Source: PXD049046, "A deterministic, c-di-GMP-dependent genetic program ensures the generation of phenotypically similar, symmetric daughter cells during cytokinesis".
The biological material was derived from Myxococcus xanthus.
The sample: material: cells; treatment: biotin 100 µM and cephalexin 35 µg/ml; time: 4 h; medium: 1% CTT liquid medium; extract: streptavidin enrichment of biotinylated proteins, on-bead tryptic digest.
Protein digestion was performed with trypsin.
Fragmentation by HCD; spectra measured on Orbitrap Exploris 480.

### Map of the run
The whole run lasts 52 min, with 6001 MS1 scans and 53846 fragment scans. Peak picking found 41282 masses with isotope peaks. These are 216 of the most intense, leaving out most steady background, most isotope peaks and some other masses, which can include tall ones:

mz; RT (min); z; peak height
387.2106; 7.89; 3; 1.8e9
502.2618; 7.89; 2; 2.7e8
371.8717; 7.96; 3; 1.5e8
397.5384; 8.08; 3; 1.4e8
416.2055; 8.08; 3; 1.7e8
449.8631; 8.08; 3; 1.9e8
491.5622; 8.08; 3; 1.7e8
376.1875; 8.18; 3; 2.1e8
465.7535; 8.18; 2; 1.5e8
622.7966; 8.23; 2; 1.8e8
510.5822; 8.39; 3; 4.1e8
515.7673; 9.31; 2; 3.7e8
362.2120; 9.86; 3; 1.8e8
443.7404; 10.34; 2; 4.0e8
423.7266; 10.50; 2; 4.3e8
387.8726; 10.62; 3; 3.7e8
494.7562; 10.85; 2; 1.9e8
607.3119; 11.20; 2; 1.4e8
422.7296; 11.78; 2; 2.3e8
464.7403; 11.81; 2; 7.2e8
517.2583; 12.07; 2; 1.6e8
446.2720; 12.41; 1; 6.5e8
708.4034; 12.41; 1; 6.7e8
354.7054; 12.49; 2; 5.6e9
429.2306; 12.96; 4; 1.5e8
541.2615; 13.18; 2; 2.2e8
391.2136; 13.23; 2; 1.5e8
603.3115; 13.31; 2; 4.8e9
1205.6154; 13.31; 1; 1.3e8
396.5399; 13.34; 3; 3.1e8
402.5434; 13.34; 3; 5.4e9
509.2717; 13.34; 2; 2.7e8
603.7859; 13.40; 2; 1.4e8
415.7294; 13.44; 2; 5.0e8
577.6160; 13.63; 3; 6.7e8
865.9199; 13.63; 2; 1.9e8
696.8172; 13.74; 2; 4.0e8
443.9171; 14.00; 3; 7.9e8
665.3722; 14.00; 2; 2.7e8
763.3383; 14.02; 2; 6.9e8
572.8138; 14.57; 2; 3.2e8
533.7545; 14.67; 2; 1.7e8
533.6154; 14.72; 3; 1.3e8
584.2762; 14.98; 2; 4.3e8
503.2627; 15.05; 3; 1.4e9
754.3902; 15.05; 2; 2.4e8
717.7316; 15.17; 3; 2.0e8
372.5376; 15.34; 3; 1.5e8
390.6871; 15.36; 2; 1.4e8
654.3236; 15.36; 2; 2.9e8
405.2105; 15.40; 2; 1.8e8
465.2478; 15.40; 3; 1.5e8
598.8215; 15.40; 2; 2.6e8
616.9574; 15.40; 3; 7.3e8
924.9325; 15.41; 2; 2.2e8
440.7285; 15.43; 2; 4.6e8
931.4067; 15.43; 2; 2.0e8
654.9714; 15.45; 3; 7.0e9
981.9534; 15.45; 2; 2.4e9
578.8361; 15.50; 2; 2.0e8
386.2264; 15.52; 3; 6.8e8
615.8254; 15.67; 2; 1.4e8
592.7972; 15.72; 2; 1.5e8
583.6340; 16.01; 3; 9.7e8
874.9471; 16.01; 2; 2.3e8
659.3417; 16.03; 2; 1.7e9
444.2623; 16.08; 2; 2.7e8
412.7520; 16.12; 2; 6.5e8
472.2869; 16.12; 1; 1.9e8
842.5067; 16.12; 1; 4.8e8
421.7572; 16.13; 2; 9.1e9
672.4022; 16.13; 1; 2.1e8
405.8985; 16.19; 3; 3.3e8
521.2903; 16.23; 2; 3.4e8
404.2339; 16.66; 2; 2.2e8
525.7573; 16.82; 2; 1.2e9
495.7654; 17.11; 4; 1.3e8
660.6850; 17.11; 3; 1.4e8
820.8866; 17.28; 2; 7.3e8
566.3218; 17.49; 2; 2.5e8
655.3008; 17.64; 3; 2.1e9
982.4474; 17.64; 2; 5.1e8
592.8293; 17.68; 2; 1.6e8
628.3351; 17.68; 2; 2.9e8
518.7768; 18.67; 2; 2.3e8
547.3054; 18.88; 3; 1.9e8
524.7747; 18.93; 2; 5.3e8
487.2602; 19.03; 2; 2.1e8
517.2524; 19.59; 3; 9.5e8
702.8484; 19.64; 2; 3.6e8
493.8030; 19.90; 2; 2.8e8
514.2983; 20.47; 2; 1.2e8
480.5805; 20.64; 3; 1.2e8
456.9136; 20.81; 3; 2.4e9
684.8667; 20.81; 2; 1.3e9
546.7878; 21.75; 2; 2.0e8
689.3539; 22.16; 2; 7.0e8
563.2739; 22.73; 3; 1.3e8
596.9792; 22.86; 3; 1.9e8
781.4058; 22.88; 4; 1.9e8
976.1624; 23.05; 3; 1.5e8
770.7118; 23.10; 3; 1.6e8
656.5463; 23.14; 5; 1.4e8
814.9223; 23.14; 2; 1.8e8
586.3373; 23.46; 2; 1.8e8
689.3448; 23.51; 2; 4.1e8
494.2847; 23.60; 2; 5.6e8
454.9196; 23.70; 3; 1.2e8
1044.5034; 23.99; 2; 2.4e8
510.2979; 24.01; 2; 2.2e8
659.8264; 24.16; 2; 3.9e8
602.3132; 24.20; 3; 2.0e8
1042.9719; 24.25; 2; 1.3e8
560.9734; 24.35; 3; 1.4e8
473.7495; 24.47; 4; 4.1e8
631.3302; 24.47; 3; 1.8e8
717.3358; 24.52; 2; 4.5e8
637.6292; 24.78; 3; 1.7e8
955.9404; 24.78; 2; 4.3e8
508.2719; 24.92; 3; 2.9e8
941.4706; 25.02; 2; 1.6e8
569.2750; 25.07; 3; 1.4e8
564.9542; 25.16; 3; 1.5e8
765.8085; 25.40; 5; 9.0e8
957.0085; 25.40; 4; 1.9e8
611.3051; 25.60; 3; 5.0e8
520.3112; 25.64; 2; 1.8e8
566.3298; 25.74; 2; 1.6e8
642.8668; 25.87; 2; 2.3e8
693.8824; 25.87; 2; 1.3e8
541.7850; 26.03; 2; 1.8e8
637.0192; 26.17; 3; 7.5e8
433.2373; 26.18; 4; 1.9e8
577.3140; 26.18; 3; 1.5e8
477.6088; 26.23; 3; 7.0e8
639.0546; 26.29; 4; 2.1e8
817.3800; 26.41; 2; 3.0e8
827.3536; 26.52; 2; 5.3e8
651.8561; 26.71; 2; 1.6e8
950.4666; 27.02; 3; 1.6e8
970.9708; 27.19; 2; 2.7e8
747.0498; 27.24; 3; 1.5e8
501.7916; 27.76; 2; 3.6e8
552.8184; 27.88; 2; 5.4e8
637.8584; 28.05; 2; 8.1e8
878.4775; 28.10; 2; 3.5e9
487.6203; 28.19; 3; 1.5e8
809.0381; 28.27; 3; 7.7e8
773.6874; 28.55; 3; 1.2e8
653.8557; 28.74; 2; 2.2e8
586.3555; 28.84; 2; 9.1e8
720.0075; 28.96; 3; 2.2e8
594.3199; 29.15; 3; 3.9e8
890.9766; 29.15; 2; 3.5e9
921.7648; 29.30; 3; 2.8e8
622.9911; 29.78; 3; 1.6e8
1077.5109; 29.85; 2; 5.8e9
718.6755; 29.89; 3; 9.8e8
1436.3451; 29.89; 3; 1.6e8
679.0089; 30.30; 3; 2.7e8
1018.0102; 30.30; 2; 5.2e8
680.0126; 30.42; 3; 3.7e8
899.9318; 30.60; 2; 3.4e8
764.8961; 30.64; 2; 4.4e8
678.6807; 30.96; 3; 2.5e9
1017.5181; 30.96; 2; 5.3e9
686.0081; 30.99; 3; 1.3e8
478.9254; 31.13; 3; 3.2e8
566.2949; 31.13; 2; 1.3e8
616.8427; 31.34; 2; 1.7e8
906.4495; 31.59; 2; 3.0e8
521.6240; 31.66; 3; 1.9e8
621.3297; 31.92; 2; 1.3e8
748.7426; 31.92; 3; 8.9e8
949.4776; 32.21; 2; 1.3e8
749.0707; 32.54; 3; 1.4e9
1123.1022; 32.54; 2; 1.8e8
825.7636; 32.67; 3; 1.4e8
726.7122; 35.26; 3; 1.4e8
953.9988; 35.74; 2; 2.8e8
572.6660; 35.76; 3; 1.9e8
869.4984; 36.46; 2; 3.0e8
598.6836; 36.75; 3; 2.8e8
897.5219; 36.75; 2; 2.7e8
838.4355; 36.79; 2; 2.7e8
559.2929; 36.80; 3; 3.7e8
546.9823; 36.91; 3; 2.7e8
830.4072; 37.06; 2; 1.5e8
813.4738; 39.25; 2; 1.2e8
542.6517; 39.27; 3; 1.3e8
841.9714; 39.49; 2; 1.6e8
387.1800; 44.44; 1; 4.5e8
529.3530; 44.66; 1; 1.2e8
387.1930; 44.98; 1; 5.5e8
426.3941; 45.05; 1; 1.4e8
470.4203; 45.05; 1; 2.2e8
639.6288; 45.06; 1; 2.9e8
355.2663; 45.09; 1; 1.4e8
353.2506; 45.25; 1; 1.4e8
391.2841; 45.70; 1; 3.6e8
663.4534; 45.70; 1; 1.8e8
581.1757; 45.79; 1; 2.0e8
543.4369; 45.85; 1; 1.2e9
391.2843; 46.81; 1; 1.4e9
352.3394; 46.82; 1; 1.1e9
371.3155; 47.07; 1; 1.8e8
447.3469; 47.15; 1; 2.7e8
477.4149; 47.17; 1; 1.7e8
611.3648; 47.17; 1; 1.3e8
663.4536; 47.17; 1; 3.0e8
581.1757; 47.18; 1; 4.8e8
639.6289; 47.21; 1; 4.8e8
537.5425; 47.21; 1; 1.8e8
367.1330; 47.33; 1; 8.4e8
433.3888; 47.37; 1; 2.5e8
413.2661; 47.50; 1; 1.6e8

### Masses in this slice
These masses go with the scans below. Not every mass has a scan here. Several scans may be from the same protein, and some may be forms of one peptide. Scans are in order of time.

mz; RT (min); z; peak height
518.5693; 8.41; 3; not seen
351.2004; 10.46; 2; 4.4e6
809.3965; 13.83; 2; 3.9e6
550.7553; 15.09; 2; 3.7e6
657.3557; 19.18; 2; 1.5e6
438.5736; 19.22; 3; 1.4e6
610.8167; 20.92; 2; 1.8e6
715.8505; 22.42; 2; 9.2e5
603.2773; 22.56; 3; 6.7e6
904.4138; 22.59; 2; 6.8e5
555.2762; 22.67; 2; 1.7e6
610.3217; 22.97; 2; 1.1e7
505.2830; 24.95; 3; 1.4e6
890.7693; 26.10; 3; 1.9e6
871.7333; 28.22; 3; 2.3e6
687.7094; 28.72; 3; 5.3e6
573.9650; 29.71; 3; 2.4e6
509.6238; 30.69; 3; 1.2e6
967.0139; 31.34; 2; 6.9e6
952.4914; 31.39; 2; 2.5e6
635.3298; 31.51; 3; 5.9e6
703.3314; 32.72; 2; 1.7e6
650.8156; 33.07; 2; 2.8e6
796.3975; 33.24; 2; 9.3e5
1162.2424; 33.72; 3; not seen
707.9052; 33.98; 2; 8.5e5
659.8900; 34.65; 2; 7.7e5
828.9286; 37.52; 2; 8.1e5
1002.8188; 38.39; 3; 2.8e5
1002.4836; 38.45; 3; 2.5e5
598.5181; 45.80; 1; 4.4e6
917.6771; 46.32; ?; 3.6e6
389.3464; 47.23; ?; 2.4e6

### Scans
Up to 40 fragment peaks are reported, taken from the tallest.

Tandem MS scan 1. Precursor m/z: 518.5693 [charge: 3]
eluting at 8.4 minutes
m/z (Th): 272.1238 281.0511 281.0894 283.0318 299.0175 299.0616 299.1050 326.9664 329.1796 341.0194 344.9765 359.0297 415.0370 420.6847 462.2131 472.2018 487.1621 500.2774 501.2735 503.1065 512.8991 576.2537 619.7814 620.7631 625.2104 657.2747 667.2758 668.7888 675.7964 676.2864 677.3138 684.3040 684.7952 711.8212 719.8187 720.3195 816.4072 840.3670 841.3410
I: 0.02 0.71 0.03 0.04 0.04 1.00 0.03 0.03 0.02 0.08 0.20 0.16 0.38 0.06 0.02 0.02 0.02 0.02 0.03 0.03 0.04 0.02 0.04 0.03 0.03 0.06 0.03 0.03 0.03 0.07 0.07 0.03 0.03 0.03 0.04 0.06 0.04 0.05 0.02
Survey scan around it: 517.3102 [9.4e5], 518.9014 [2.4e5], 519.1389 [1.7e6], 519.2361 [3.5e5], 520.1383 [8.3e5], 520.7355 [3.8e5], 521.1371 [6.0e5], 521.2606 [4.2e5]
Ranking: no peptide assigned

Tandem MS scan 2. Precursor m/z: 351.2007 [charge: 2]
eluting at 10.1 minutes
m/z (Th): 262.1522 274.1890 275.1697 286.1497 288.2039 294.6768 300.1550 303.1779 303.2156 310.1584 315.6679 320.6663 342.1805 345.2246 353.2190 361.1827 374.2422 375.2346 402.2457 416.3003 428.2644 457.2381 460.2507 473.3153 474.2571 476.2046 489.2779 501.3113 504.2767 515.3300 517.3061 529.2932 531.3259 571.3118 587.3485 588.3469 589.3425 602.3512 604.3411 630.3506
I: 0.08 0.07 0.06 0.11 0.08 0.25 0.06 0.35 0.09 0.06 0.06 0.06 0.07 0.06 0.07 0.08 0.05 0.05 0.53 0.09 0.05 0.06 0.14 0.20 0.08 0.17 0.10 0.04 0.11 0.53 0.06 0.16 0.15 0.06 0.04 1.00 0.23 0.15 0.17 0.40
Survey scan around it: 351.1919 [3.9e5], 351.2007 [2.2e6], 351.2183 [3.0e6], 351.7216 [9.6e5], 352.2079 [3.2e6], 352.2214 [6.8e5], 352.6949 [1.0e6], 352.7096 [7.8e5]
Ranking:
1. AIDGAVR (confidence 15%)
2. ALDGAVR (confidence 15%)
Protein: Uncharacterized protein (MXAN_5401, Q1D1C5), if the peptide is right
Explained peaks for the leading candidate: [(274.1890, "y2"), (345.2246, "y3"), (402.2457, "y4"), (630.3506, "y6"), (300.1550, "b3")]

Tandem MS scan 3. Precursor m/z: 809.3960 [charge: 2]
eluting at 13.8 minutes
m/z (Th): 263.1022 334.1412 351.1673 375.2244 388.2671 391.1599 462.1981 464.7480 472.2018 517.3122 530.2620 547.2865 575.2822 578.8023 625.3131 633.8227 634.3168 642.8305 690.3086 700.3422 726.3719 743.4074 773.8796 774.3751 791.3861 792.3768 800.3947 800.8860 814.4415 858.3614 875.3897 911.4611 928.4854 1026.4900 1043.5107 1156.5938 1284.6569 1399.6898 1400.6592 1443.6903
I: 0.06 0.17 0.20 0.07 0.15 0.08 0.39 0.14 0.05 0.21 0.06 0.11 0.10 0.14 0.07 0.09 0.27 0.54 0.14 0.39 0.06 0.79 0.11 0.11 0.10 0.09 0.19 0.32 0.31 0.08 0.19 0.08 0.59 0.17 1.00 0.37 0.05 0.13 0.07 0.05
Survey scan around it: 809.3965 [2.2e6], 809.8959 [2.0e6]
Ranking: none found

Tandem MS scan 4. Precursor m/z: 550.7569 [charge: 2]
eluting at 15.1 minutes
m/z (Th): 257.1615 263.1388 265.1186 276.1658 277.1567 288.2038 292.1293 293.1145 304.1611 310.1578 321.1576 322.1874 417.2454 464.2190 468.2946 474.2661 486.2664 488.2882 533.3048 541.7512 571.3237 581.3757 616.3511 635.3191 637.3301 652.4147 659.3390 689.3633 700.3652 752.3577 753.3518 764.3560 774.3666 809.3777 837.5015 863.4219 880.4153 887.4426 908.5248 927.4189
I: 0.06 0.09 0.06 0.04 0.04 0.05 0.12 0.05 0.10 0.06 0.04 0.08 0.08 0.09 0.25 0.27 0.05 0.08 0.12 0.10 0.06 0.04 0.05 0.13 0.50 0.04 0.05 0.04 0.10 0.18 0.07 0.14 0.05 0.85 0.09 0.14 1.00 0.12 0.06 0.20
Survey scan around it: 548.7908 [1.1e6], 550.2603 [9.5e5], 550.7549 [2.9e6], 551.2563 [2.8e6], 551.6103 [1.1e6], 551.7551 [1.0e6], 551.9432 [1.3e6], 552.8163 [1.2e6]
Ranking:
1. GYAGDYGLER (confidence 90%)
Protein: D-lysine 5,6-aminomutase, beta subunit (kamE, Q1D464)
Explained peaks: [(304.1611, "y2"), (417.2454, "y3"), (474.2661, "y4"), (637.3301, "y5"), (752.3577, "y6"), (809.3777, "y7"), (880.4153, "y8"), (292.1293, "b3"), (541.7512, "prec-H2O++")]
Likely interfering peptide: M(+15.99)QSSSHAAGGAALPVPR/3 at m/z 551.61, with y4 468.2946, y5 581.3757, y6 652.4147, y10 908.5248

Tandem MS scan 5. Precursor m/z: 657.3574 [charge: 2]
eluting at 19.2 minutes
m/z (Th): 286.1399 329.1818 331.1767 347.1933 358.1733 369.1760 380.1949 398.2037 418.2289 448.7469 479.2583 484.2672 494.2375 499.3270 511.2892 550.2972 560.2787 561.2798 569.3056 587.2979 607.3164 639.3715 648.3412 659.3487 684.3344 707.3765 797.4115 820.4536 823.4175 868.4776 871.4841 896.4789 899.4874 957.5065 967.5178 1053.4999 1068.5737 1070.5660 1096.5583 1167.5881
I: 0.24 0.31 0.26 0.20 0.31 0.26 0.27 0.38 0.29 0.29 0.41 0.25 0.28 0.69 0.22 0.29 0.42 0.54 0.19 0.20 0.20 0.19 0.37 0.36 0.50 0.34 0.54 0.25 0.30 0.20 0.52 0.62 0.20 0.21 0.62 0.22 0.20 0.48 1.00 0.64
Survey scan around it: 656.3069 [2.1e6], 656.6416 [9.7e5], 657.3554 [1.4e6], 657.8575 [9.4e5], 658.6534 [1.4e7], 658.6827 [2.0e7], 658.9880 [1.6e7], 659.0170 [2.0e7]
Ranking:
1. SRPIDDIVAEAK (confidence 99%)
Protein: Ribosomal protein uS12 methylthiotransferase RimO (rimO, Q1DC90)
Explained peaks: [(347.1933, "y3"), (418.2289, "y4"), (1070.5660, "y10"), (569.3056, "b5"), (684.3344, "b6"), (797.4115, "b7"), (896.4789, "b8"), (448.7469, "b8++"), (967.5178, "b9"), (484.2672, "b9++"), (1096.5583, "b10"), (1167.5881, "b11"), (329.1818, "y3-H2O"), (648.3412, "prec-H2O++")]

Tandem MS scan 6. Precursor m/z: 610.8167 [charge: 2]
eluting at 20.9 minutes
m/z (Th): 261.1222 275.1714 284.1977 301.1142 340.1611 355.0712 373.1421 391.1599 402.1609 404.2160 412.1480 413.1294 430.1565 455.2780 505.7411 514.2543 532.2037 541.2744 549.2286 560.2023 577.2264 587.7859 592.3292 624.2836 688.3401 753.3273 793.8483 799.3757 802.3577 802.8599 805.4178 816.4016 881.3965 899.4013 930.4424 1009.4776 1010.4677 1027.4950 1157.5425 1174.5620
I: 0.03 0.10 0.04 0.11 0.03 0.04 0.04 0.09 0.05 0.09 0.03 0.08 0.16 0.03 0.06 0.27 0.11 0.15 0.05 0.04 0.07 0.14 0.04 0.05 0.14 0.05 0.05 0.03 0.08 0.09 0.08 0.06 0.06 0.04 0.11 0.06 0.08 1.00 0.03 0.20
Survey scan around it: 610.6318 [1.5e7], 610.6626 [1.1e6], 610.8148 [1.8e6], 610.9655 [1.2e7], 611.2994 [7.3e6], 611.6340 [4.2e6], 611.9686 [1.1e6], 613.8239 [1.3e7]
Ranking:
1. LGASSPISFDAR (confidence 60%)
Protein: Mutant NtrC-like activator (Q6VMR5), if the peptide is right
Explained peaks: [(805.4178, "y7")]
Likely interfering peptide: LIGENEFPNQFHEGAK/3 at m/z 610.63, with y3 275.1714, b3 284.1977, y4 404.2160, y5 541.2744, y6 688.3401, y7 816.4016, y8 930.4424, y9 1027.4950, y10 1174.5620

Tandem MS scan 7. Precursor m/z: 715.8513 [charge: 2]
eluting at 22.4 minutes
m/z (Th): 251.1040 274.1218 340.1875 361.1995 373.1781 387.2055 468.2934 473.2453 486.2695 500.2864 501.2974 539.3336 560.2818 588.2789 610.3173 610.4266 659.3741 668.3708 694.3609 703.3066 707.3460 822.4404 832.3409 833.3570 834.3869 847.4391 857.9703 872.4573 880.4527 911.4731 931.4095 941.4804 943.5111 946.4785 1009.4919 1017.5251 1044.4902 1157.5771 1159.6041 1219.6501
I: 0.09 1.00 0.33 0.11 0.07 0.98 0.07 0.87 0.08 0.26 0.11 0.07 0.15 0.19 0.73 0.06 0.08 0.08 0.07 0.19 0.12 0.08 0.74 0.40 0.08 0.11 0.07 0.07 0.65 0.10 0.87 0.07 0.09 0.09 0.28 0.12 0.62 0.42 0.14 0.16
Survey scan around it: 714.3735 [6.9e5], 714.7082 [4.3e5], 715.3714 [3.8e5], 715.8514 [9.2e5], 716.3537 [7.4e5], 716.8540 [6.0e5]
Ranking:
1. C(+57.02)LLLVEDDPSNR (confidence 99%)
Protein: RedF (redF, Q5U9F3)
Explained peaks: [(473.2453, "y4"), (832.3409, "y7"), (931.4095, "y8"), (1044.4902, "y9"), (1157.5771, "y10"), (274.1218, "b2"), (387.2055, "b3"), (500.2864, "b4")]

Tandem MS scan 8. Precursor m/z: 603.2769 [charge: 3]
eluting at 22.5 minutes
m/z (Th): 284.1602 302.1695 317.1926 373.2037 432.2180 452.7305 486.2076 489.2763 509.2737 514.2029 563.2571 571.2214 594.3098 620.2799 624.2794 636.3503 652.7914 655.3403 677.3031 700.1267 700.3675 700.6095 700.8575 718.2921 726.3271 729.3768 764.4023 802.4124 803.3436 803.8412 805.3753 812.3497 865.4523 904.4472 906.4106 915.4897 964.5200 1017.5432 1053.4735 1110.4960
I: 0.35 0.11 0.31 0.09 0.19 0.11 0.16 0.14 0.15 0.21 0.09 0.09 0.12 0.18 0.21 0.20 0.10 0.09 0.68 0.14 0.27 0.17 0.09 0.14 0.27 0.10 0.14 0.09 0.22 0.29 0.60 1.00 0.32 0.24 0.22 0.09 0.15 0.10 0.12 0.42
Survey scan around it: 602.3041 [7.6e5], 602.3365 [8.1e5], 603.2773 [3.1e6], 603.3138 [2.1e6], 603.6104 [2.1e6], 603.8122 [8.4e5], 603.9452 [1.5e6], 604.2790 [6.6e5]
Ranking:
1. ALGDFGHGFTQGGMDAAR (confidence 99%)
Protein: DAGKc domain-containing protein (MXAN_4683, Q1D3C4)
Explained peaks: [(317.1926, "y3"), (432.2180, "y4"), (563.2571, "y5"), (620.2799, "y6"), (677.3031, "y7"), (906.4106, "y9"), (1053.4735, "y10"), (1110.4960, "y11"), (624.2794, "y12++"), (652.7914, "y13++"), (726.3271, "y14++"), (812.3497, "y16++"), (803.3436, "y16-H2O++"), (803.8412, "y16-NH3++")]
Likely interfering peptide: ELVTQFGGSLR/2 at m/z 603.83, with y5 489.2763, y7 764.4023, y8 865.4523, y9 964.5200

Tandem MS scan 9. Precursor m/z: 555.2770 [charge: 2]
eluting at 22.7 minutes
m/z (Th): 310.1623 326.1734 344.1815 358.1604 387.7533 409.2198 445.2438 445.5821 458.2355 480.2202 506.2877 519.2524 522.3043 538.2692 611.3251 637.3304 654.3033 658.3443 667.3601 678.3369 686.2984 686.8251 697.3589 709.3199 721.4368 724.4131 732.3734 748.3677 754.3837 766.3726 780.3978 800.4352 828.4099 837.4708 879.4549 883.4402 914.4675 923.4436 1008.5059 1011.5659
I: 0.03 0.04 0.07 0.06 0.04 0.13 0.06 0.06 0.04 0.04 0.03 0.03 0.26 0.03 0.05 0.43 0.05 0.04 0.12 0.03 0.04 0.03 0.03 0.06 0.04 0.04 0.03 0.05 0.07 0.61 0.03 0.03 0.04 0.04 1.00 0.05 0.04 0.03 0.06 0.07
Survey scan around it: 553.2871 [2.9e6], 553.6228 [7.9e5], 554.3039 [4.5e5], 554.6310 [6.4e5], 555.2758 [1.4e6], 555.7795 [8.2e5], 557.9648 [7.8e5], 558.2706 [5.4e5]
Ranking:
1. TELEDLSFR (confidence 99%)
Protein: GTP pyrophosphokinase (relA, O52177)
Explained peaks: [(409.2198, "y3"), (522.3043, "y4"), (637.3304, "y5"), (766.3726, "y6"), (879.4549, "y7"), (1008.5059, "y8"), (344.1815, "b3"), (310.1623, "y5-H2O++"), (748.3677, "y6-H2O"), (326.1734, "b3-H2O"), (358.1604, "internal LED")]

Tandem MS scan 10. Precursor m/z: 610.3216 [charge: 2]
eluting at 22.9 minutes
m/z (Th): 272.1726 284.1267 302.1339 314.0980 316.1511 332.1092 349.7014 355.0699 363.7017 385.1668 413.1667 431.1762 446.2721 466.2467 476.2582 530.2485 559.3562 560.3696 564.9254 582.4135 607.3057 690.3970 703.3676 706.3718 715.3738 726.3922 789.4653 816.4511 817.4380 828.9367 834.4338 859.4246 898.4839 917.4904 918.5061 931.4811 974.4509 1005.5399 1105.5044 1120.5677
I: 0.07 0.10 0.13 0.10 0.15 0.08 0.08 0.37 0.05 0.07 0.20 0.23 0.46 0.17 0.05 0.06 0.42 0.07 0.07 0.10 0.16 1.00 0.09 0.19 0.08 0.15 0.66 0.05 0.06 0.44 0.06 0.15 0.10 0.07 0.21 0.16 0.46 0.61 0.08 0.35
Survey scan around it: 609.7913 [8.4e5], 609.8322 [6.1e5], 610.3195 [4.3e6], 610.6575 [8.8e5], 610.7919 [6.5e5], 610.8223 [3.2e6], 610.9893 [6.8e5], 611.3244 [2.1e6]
Ranking:
1. VDSEVMLGTLR (confidence 99%)
Protein: Ribosomal protein uS12 methylthiotransferase RimO (rimO, Q1DC90)
Explained peaks: [(446.2721, "y4"), (559.3562, "y5"), (690.3970, "y6"), (789.4653, "y7"), (918.5061, "y8"), (1005.5399, "y9"), (1120.5677, "y10"), (302.1339, "b3"), (431.1762, "b4"), (530.2485, "b5"), (284.1267, "b3-H2O"), (413.1667, "b4-H2O"), (314.0980, "internal DSE-H2O"), (316.1511, "internal SEV"), (332.1092, "internal DSE")]

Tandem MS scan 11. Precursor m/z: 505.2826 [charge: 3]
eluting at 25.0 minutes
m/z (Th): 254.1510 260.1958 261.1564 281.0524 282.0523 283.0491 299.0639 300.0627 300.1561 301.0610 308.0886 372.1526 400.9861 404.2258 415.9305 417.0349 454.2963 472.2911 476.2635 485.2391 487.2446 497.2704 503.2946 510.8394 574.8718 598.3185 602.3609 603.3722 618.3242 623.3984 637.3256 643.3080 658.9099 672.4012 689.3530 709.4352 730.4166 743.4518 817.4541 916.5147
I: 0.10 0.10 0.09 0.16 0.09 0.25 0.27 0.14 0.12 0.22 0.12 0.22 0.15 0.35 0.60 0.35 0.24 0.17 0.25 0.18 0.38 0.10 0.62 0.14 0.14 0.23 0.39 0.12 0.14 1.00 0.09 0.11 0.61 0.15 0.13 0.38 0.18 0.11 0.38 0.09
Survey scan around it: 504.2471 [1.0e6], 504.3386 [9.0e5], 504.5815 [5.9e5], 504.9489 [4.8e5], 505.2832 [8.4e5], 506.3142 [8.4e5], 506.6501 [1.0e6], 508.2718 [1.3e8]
Ranking:
1. NADAILVSQVVTQR (confidence 99%)
Protein: D-lysine 5,6-aminomutase, beta subunit (kamE, Q1D464)
Explained peaks: [(404.2258, "y3"), (503.2946, "y4"), (602.3609, "y5"), (730.4166, "y6"), (817.4541, "y7"), (916.5147, "y8"), (372.1526, "b4"), (485.2391, "b5"), (598.3185, "b6"), (300.1561, "internal DAI")]

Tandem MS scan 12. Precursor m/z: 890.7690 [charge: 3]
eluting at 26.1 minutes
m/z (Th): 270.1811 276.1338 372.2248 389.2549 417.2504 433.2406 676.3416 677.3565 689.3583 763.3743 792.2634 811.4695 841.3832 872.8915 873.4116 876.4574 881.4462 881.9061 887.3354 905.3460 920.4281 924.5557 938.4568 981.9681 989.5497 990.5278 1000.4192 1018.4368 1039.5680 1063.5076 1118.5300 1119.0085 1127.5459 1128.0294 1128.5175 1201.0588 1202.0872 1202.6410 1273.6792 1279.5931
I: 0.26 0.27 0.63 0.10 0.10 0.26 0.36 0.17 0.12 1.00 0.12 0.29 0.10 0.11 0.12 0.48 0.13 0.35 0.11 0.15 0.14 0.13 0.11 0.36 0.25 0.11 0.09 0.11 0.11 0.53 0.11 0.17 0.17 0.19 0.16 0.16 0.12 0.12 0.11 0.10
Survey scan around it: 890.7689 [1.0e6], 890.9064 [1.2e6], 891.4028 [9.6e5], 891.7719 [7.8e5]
Ranking:
1. LGVFQYSDEEGTAAYDLPDKVPQK (confidence 90%)
Protein: Ribosomal protein uS12 methylthiotransferase RimO (rimO, Q1DC90)
Explained peaks: [(372.2248, "y3"), (811.4695, "y7"), (924.5557, "y8"), (1039.5680, "y9"), (1202.6410, "y10"), (1273.6792, "y11"), (938.4568, "y17++"), (981.9681, "y18++"), (1063.5076, "y19++"), (1127.5459, "y20++"), (1201.0588, "y21++"), (270.1811, "b3"), (417.2504, "b4"), (1118.5300, "y20-H2O++"), (1119.0085, "y20-NH3++"), (389.2549, "a4")]

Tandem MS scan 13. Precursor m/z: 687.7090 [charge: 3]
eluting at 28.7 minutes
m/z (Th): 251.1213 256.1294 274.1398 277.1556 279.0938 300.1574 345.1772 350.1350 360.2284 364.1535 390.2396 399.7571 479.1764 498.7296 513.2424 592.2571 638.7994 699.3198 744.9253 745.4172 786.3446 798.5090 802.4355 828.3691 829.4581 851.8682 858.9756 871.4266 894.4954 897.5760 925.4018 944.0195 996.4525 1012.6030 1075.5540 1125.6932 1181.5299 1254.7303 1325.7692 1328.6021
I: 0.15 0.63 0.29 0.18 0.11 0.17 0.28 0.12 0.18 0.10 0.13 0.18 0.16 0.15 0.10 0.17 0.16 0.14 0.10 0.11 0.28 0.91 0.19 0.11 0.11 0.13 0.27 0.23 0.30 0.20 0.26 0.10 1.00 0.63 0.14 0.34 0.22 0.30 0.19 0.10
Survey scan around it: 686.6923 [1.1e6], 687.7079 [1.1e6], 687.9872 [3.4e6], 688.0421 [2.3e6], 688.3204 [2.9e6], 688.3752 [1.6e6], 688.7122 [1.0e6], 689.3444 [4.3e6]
Ranking:
1. SSVALDYAEIDVPEVVVKK (confidence 99%)
Protein: D-lysine 5,6-aminomutase, beta subunit (kamE, Q1D464)
Explained peaks: [(798.5090, "y7"), (399.7571, "y7++"), (897.5760, "y8"), (1012.6030, "y9"), (1125.6932, "y10"), (1254.7303, "y11"), (1325.7692, "y12"), (744.9253, "y13++"), (802.4355, "y14++"), (858.9756, "y15++"), (894.4954, "y16++"), (944.0195, "y17++"), (274.1398, "b3"), (345.1772, "b4"), (256.1294, "b3-H2O"), (300.1574, "internal ALD"), (350.1350, "internal DYA"), (364.1535, "internal YAE"), (479.1764, "internal DYAE")]

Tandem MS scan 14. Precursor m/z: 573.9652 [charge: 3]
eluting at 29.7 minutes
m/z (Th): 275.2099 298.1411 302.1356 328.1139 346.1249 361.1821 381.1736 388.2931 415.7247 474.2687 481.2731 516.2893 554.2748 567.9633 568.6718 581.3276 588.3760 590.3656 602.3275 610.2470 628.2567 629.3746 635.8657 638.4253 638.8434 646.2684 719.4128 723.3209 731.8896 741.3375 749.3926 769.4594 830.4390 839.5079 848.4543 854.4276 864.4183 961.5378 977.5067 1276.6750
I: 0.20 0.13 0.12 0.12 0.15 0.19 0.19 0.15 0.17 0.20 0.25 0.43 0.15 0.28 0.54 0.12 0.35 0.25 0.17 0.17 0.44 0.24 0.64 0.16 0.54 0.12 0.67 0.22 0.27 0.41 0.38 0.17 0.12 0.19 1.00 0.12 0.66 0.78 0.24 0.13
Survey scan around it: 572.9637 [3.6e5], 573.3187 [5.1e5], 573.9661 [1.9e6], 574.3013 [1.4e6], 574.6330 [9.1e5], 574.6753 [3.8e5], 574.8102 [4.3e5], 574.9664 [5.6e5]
Ranking:
1. QESVDSILEMAELKK (confidence 99%)
Protein: Ribosomal protein uS12 methylthiotransferase RimO (rimO, Q1DC90)
Explained peaks: [(275.2099, "y2"), (388.2931, "y3"), (588.3760, "y5"), (719.4128, "y6"), (848.4543, "y7"), (961.5378, "y8"), (481.2731, "y8++"), (581.3276, "y10++"), (1276.6750, "y11"), (638.8434, "y11++"), (731.8896, "y13++"), (646.2684, "b6"), (830.4390, "y7-H2O"), (415.7247, "y7-H2O++"), (328.1139, "b3-NH3"), (628.2567, "b6-H2O"), (741.3375, "b7-H2O"), (854.4276, "b8-H2O"), (567.9633, "prec-H2O+++"), (302.1356, "internal SVD")]

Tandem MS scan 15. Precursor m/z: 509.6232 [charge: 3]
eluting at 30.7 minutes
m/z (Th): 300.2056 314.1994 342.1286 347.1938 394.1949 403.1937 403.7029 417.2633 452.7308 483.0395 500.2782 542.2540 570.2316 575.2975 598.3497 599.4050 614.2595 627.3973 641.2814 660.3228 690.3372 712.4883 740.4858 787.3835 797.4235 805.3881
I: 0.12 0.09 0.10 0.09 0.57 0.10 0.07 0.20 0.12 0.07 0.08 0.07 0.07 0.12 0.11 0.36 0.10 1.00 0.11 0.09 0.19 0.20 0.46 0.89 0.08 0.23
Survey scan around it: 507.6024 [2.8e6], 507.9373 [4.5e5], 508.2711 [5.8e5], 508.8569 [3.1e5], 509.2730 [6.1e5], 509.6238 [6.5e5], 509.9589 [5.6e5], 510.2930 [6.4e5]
Ranking:
1. FRLPILPDEVEAK (confidence 99%)
Protein: TIGR02266 family protein (HNV28_16270, A0A7Y4IJ93)
Explained peaks: [(347.1938, "y3"), (575.2975, "y5"), (690.3372, "y6"), (787.3835, "y7"), (394.1949, "y7++"), (417.2633, "b3"), (627.3973, "b5"), (314.1994, "b5++"), (740.4858, "b6"), (599.4050, "a5"), (712.4883, "a6"), (342.1286, "internal PDE"), (641.2814, "internal PDEVEA")]

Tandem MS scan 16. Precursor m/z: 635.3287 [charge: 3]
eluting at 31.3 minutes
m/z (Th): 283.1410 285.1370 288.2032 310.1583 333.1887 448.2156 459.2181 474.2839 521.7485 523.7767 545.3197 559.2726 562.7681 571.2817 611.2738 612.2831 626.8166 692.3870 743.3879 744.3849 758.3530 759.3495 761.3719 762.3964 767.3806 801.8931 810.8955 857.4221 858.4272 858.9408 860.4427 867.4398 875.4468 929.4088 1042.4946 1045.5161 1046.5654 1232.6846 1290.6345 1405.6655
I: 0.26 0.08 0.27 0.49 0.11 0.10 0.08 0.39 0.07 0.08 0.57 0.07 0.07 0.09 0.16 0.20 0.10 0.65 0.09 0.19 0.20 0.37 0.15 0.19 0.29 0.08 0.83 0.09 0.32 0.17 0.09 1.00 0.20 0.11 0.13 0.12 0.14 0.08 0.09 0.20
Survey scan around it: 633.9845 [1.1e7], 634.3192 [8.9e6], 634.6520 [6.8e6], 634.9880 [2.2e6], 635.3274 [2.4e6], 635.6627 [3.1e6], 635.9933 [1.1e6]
Ranking:
1. AVISKDDEK(+226.08)FAWLR (confidence 90%)
Protein: GTP pyrophosphokinase (relA, O52177)
Explained peaks: [(288.2032, "y2"), (474.2839, "y3"), (545.3197, "y4"), (692.3870, "y5"), (1046.5654, "y6"), (1290.6345, "y8"), (1405.6655, "y9"), (767.3806, "y10++"), (810.8955, "y11++"), (867.4398, "y12++"), (858.4272, "b8"), (801.8931, "y11-H2O++")]

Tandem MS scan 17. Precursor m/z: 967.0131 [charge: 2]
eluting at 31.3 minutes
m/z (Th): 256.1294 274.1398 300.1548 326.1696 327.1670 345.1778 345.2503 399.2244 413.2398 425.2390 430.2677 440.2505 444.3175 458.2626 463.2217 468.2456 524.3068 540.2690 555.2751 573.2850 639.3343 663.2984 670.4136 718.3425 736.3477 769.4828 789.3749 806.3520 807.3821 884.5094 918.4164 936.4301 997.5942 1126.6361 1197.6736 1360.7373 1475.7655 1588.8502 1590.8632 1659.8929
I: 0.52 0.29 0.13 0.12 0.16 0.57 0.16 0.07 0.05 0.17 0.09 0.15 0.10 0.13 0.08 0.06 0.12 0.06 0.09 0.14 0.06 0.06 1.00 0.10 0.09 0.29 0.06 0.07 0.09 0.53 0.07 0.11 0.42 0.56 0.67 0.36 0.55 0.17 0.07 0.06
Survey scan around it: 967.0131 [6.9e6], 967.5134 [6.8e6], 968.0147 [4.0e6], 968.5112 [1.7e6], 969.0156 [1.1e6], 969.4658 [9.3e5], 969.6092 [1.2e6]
Compared with scan 13, this peptide measures about 128.09 Da lighter. Shared peaks include scan 13's b3 and b4. Shifted by that mass: scan 13's y7 to 670.4136 (y6 here), y8 to 769.4828 (y7 here), y9 to 884.5094 (y8 here), y10 to 997.5942 (y9 here), y11 to 1126.6361 (y10 here).
Ranking:
1. SSVALDYAEIDVPEVVVK (confidence 99%)
Protein: D-lysine 5,6-aminomutase, beta subunit (kamE, Q1D464)
Explained peaks: [(345.2503, "y3"), (444.3175, "y4"), (670.4136, "y6"), (769.4828, "y7"), (884.5094, "y8"), (997.5942, "y9"), (1126.6361, "y10"), (1197.6736, "y11"), (1360.7373, "y12"), (1475.7655, "y13"), (1588.8502, "y14"), (1659.8929, "y15"), (274.1398, "b3"), (345.1778, "b4"), (458.2626, "b5"), (573.2850, "b6"), (736.3477, "b7"), (807.3821, "b8"), (936.4301, "b9"), (256.1294, "b3-H2O"), (327.1670, "b4-H2O"), (440.2505, "b5-H2O"), (555.2751, "b6-H2O"), (718.3425, "b7-H2O"), (789.3749, "b8-H2O"), (918.4164, "b9-H2O"), (430.2677, "a5"), (300.1548, "internal ALD"), (326.1696, "internal VPE"), (399.2244, "internal VALD"), (425.2390, "internal IDVP"), (463.2217, "internal ALDY"), (524.3068, "internal PEVVV")]

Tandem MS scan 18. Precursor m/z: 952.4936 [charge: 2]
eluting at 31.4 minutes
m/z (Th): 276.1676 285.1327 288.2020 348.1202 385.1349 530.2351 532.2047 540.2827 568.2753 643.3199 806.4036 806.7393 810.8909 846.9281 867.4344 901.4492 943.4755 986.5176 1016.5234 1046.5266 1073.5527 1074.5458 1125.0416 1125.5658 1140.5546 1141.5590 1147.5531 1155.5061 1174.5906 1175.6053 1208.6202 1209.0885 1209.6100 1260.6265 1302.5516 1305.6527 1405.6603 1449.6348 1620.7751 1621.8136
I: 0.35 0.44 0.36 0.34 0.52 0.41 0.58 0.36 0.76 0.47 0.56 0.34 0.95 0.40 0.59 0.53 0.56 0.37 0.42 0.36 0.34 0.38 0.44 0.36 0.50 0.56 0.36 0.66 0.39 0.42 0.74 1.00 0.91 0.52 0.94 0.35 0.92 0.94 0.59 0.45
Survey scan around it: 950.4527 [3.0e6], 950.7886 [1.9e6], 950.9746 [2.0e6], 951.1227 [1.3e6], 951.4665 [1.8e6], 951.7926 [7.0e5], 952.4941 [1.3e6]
Ranking:
1. AVISKDDEK(+226.08)FAWLR (confidence 35%)
Protein: GTP pyrophosphokinase (relA, O52177), if the peptide is right
Explained peaks: [(288.2020, "y2"), (1175.6053, "y7"), (1405.6603, "y9"), (1620.7751, "y11"), (810.8909, "y11++"), (867.4344, "y12++"), (943.4755, "prec-H2O++")]

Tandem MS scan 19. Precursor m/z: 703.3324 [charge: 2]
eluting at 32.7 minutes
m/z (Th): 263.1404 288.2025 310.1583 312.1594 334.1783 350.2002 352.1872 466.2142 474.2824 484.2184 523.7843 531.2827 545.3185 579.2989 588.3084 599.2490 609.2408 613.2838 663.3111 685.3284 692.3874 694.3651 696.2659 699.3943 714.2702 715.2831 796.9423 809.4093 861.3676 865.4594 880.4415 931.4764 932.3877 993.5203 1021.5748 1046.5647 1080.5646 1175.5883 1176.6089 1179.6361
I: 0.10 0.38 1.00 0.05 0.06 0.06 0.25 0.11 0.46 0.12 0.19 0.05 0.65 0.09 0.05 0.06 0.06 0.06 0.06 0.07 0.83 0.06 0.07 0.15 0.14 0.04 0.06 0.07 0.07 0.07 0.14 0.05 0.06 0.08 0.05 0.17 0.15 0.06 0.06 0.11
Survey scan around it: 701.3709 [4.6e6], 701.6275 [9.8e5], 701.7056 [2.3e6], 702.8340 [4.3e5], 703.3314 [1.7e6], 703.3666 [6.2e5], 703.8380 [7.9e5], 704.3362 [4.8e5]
Compared with scan 16, the neutral mass is about 498.31 Da lighter. The peaks in common include that scan's y2, y3, y4, y5 and y6.
Ranking:
1. DDEK(+226.08)FAWLR (confidence 90%)
Protein: GTP pyrophosphokinase (relA, O52177)
Explained peaks: [(288.2025, "y2"), (474.2824, "y3"), (545.3185, "y4"), (692.3874, "y5"), (1046.5647, "y6"), (523.7843, "y6++"), (1175.5883, "y7"), (588.3084, "y7++"), (714.2702, "b4"), (932.3877, "b6"), (579.2989, "y7-H2O++"), (696.2659, "b4-H2O"), (599.2490, "internal DEK(+226.08)")]

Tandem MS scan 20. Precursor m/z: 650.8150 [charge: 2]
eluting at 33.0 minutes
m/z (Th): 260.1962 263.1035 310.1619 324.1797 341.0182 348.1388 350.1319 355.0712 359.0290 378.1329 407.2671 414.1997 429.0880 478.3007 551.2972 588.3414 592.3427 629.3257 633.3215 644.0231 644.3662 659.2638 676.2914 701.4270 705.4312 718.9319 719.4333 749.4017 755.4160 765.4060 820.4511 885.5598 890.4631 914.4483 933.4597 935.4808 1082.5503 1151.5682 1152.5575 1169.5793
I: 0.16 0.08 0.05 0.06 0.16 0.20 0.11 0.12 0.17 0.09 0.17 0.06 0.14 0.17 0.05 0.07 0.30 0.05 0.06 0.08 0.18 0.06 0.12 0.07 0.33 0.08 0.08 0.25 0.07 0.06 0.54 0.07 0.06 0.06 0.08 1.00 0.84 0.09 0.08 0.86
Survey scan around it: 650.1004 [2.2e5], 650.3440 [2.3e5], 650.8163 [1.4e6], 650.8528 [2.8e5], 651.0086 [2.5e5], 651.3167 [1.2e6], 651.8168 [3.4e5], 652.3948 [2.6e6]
Ranking:
1. MSFDDLNAFIK (confidence 99%)
Protein: D-lysine 5,6-aminomutase, beta subunit (kamE, Q1D464)
Explained peaks: [(260.1962, "y2"), (407.2671, "y3"), (478.3007, "y4"), (592.3427, "y5"), (705.4312, "y6"), (820.4511, "y7"), (935.4808, "y8"), (1082.5503, "y9"), (1169.5793, "y10"), (1151.5682, "y10-H2O"), (1152.5575, "y10-NH3"), (348.1388, "b3-H2O"), (263.1035, "internal FD"), (350.1319, "internal SFD"), (414.1997, "internal DLNA")]

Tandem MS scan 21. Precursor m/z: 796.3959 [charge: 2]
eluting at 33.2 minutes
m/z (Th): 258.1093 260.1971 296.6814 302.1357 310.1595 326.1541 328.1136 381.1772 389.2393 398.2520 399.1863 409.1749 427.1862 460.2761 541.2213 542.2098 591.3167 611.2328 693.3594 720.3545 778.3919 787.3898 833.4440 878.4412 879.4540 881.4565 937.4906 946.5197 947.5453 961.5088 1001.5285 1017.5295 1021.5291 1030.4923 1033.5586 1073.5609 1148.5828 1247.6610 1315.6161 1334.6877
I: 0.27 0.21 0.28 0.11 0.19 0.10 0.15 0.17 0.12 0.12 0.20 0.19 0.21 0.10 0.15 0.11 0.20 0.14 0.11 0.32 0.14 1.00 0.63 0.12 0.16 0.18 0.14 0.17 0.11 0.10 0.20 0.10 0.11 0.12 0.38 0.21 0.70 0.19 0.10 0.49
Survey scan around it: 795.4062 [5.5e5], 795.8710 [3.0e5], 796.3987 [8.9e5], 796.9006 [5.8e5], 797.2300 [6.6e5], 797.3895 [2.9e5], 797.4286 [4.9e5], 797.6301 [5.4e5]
Against scan 14, the neutral mass is about 128.10 Da lighter. Moved by the same mass: that scan's y3 to 260.1971 (y2 here), y5 to 460.2761 (y4 here), y6 to 591.3167 (y5 here), y7 to 720.3545 (y6 here), y8 to 833.4440 (y7 here).
Ranking:
1. QESVDSILEMAELK (confidence 99%)
Protein: Ribosomal protein uS12 methylthiotransferase RimO (rimO, Q1DC90)
Explained peaks: [(260.1971, "y2"), (389.2393, "y3"), (460.2761, "y4"), (591.3167, "y5"), (720.3545, "y6"), (833.4440, "y7"), (946.5197, "y8"), (1033.5586, "y9"), (1148.5828, "y10"), (1247.6610, "y11"), (1334.6877, "y12"), (258.1093, "b2"), (328.1136, "b3-NH3"), (427.1862, "b4-NH3"), (541.2213, "b5-H2O"), (542.2098, "b5-NH3"), (787.3898, "prec-H2O++"), (302.1357, "internal SVD")]

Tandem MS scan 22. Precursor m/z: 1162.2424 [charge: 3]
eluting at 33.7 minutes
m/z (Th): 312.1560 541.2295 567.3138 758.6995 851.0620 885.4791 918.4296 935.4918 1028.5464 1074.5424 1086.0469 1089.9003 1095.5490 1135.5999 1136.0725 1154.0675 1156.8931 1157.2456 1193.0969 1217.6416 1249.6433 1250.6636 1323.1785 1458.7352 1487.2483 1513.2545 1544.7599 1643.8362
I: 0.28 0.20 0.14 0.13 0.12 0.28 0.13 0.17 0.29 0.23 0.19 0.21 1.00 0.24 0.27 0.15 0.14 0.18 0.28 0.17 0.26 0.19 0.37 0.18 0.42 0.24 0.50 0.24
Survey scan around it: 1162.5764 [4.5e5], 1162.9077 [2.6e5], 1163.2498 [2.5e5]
Ranking:
1. AEPVDGGDVFLDVDGETPGRLPC(+57.02)TM(+15.99)TLLPGAIR (confidence 90%)
Protein: DAGKc domain-containing protein (MXAN_4683, Q1D3C4)
Explained peaks: [(1028.5464, "y19++"), (1086.0469, "y20++"), (1135.5999, "y21++"), (1193.0969, "y22++"), (1249.6433, "y23++"), (1323.1785, "y24++"), (1458.7352, "y27++"), (1487.2483, "y28++"), (1544.7599, "y29++"), (1095.5490, "y31+++"), (1217.6416, "y23-CH4SO++"), (312.1560, "internal PVD"), (541.2295, "internal PVDGGD")]

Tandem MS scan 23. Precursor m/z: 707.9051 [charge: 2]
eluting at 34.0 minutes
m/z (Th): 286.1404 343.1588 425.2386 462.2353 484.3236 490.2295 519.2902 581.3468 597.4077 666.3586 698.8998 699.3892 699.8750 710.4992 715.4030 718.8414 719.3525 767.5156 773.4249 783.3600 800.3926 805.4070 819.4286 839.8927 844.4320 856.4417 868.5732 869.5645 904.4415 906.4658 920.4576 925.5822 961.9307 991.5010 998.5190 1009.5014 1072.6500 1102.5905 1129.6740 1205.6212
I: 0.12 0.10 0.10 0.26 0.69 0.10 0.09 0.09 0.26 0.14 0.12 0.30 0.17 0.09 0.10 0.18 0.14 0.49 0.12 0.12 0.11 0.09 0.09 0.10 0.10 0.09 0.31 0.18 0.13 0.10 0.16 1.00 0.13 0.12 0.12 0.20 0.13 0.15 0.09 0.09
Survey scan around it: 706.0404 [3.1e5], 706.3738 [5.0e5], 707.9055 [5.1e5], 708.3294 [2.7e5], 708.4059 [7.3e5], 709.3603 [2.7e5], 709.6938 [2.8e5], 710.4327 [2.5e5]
Ranking:
1. LGDGFGTGLIPLVR (confidence 99%)
Protein: RedF (redF, Q5U9F3)
Explained peaks: [(484.3236, "y4"), (597.4077, "y5"), (710.4992, "y6"), (767.5156, "y7"), (925.5822, "y9"), (1072.6500, "y10"), (1129.6740, "y11"), (286.1404, "b3"), (343.1588, "b4"), (490.2295, "b5"), (800.3926, "b9-H2O"), (462.2353, "a5"), (698.8998, "prec-H2O++"), (699.3892, "prec-NH3++")]

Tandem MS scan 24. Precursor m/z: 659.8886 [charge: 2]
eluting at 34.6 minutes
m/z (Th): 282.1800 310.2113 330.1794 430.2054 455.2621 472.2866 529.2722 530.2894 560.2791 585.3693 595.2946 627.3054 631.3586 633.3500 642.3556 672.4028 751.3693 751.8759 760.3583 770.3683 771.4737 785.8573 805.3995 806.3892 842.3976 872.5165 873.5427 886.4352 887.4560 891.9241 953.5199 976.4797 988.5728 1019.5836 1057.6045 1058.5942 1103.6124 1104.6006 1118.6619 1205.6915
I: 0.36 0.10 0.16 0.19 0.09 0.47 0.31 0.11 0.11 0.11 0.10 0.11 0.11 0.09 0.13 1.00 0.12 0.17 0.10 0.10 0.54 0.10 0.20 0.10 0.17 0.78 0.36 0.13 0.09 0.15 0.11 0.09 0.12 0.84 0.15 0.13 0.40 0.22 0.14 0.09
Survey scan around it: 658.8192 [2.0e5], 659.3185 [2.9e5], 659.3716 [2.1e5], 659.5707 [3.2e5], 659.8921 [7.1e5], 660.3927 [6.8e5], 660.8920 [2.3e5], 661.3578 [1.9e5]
Ranking:
1. LSVFTVSLPSLR (confidence 99%)
Protein: Mutant NtrC-like activator (Q6VMR5)
Explained peaks: [(472.2866, "y4"), (585.3693, "y5"), (672.4028, "y6"), (771.4737, "y7"), (872.5165, "y8"), (1019.5836, "y9"), (1118.6619, "y10"), (1205.6915, "y11"), (455.2621, "y4-NH3"), (282.1800, "b3-H2O"), (530.2894, "b5-H2O")]

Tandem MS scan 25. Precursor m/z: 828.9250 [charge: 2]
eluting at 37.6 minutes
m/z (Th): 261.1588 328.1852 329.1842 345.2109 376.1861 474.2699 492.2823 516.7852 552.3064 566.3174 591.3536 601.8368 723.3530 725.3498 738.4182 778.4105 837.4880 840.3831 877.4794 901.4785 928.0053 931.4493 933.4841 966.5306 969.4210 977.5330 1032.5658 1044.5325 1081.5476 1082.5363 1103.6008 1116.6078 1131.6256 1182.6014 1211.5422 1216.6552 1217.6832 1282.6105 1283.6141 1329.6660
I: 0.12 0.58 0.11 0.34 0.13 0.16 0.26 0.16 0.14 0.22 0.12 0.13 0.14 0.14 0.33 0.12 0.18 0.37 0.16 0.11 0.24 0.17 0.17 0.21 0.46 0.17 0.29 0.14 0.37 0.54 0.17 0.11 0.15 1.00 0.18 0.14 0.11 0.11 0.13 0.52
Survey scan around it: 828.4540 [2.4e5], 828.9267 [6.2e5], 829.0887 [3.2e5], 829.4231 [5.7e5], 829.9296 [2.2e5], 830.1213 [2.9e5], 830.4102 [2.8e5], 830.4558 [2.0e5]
Ranking:
1. VDLFTDEVFVFTPK (confidence 90%)
Protein: GTP pyrophosphokinase (relA, O52177)
Explained peaks: [(345.2109, "y3"), (492.2823, "y4"), (591.3536, "y5"), (738.4182, "y6"), (837.4880, "y7"), (966.5306, "y8"), (1081.5476, "y9"), (1182.6014, "y10"), (1329.6660, "y11"), (328.1852, "b3"), (474.2699, "y4-H2O"), (261.1588, "internal LF"), (376.1861, "internal DLF")]
Likely interfering peptide: GAWISHAPLVVAAELEDTTNYAR/3 at m/z 828.75, with b7 723.3530, y7 840.3831, y8 969.4210, b10 1032.5658, b11 1131.6256

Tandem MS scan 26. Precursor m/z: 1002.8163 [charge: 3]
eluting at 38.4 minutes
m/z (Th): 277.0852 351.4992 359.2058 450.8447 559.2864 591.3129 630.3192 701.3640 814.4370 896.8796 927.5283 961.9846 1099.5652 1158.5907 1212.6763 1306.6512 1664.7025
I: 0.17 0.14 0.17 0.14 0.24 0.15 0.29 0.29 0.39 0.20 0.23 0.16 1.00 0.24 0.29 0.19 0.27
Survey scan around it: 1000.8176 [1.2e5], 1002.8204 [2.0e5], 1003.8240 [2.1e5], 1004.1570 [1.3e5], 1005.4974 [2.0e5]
Ranking:
1. EM(+15.99)PEVDHFLGTSAYAQIGDLLAAEASPR with an M+2 precursor (confidence 85%)
Protein: Ribosomal protein uS12 methylthiotransferase RimO (rimO, Q1DC90)
Explained peaks: [(359.2058, "y3"), (559.2864, "y5"), (630.3192, "y6"), (701.3640, "y7"), (814.4370, "y8"), (927.5283, "y9"), (1099.5652, "y11"), (1212.6763, "y12"), (277.0852, "b2"), (1664.7025, "b15"), (896.8796, "b16++")]

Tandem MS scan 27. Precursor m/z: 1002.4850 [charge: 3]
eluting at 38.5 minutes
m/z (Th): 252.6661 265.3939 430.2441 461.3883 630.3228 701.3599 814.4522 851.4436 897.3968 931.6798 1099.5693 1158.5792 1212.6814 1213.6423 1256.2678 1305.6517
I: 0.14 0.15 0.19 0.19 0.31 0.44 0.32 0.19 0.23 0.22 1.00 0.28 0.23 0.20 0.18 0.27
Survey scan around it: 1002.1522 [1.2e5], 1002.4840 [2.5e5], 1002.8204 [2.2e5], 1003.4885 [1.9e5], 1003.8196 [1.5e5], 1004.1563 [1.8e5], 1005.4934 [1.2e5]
Ranking:
1. EM(+15.99)PEVDHFLGTSAYAQIGDLLAAEASPR with an M+1 precursor (confidence 50%)
Protein: Ribosomal protein uS12 methylthiotransferase RimO (rimO, Q1DC90), if the peptide is right
Explained peaks: [(430.2441, "y4"), (630.3228, "y6"), (701.3599, "y7"), (814.4522, "y8"), (1099.5693, "y11"), (1212.6814, "y12")]

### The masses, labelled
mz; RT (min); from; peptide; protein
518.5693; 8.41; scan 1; not assigned; -
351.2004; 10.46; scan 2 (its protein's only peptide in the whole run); AIDGAVR (only a guess); Uncharacterized protein (Q1D1C5), if the peptide is right (rests on one peptide)
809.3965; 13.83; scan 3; not assigned; -
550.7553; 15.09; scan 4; GYAGDYGLER; kamE
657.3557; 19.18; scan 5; SRPIDDIVAEAK; rimO
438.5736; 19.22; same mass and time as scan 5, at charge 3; SRPIDDIVAEAK; rimO
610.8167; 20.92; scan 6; LGASSPISFDAR (uncertain); Mutant NtrC-like activator (Q6VMR5), if the peptide is right
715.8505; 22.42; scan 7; C(+57.02)LLLVEDDPSNR; redF
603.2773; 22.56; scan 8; ALGDFGHGFTQGGMDAAR; DAGKc domain-containing protein (Q1D3C4)
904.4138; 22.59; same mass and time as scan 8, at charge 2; ALGDFGHGFTQGGMDAAR; DAGKc domain-containing protein (Q1D3C4)
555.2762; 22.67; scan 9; TELEDLSFR; relA
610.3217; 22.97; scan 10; VDSEVMLGTLR; rimO
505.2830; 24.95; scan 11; NADAILVSQVVTQR; kamE
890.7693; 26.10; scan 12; LGVFQYSDEEGTAAYDLPDKVPQK; rimO
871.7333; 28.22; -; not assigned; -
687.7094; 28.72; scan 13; SSVALDYAEIDVPEVVVKK; kamE
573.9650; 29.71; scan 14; QESVDSILEMAELKK; rimO
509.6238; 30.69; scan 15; FRLPILPDEVEAK; TIGR02266 family protein (A0A7Y4IJ93)
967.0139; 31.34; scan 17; SSVALDYAEIDVPEVVVK; kamE
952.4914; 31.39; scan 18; AVISKDDEK(+226.08)FAWLR (only a guess); relA, if the peptide is right
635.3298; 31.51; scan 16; AVISKDDEK(+226.08)FAWLR; relA
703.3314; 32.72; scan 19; DDEK(+226.08)FAWLR; relA
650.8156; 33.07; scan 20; MSFDDLNAFIK; kamE
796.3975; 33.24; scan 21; QESVDSILEMAELK; rimO
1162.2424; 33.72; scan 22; AEPVDGGDVFLDVDGETPGRLPC(+57.02)TM(+15.99)TLLPGAIR; DAGKc domain-containing protein (Q1D3C4)
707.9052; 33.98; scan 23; LGDGFGTGLIPLVR; redF
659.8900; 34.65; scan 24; LSVFTVSLPSLR; Mutant NtrC-like activator (Q6VMR5)
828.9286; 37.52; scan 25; VDLFTDEVFVFTPK; relA
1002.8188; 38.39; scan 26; EM(+15.99)PEVDHFLGTSAYAQIGDLLAAEASPR with an M+2 precursor; rimO
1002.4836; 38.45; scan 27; EM(+15.99)PEVDHFLGTSAYAQIGDLLAAEASPR with an M+1 precursor (uncertain); rimO, if the peptide is right
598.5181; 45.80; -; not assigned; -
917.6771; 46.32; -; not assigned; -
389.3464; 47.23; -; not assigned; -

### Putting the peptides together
- Scans 4, 11, 13, 17 and 20: 5 peptides of D-lysine 5,6-aminomutase, beta subunit (kamE, Q1D464). These scans cover residues 72-101, 132-141 and 167-180 of its 261 residues.
- Scans 5, 10, 12, 14, 21 and 26: 6 peptides of Ribosomal protein uS12 methylthiotransferase RimO (rimO, Q1DC90). These scans cover residues 21-31, 60-74, 98-125, 176-187 and 331-354 of its 476 residues. Scan 27 may belong here too.
- Scans 7 and 23: 2 peptides of RedF (redF, Q5U9F3). These scans cover residues 11-22 and 64-77 of its 127 residues.
- Scans 8 and 22: 2 peptides of DAGKc domain-containing protein (MXAN_4683, Q1D3C4). These scans cover residues 30-47 and 272-304 of its 308 residues.
- Scans 9, 16, 19 and 25: 4 peptides of GTP pyrophosphokinase (relA, O52177). These scans cover residues 201-209, 367-380 and 401-414 of its 757 residues. Scan 18 may belong here too.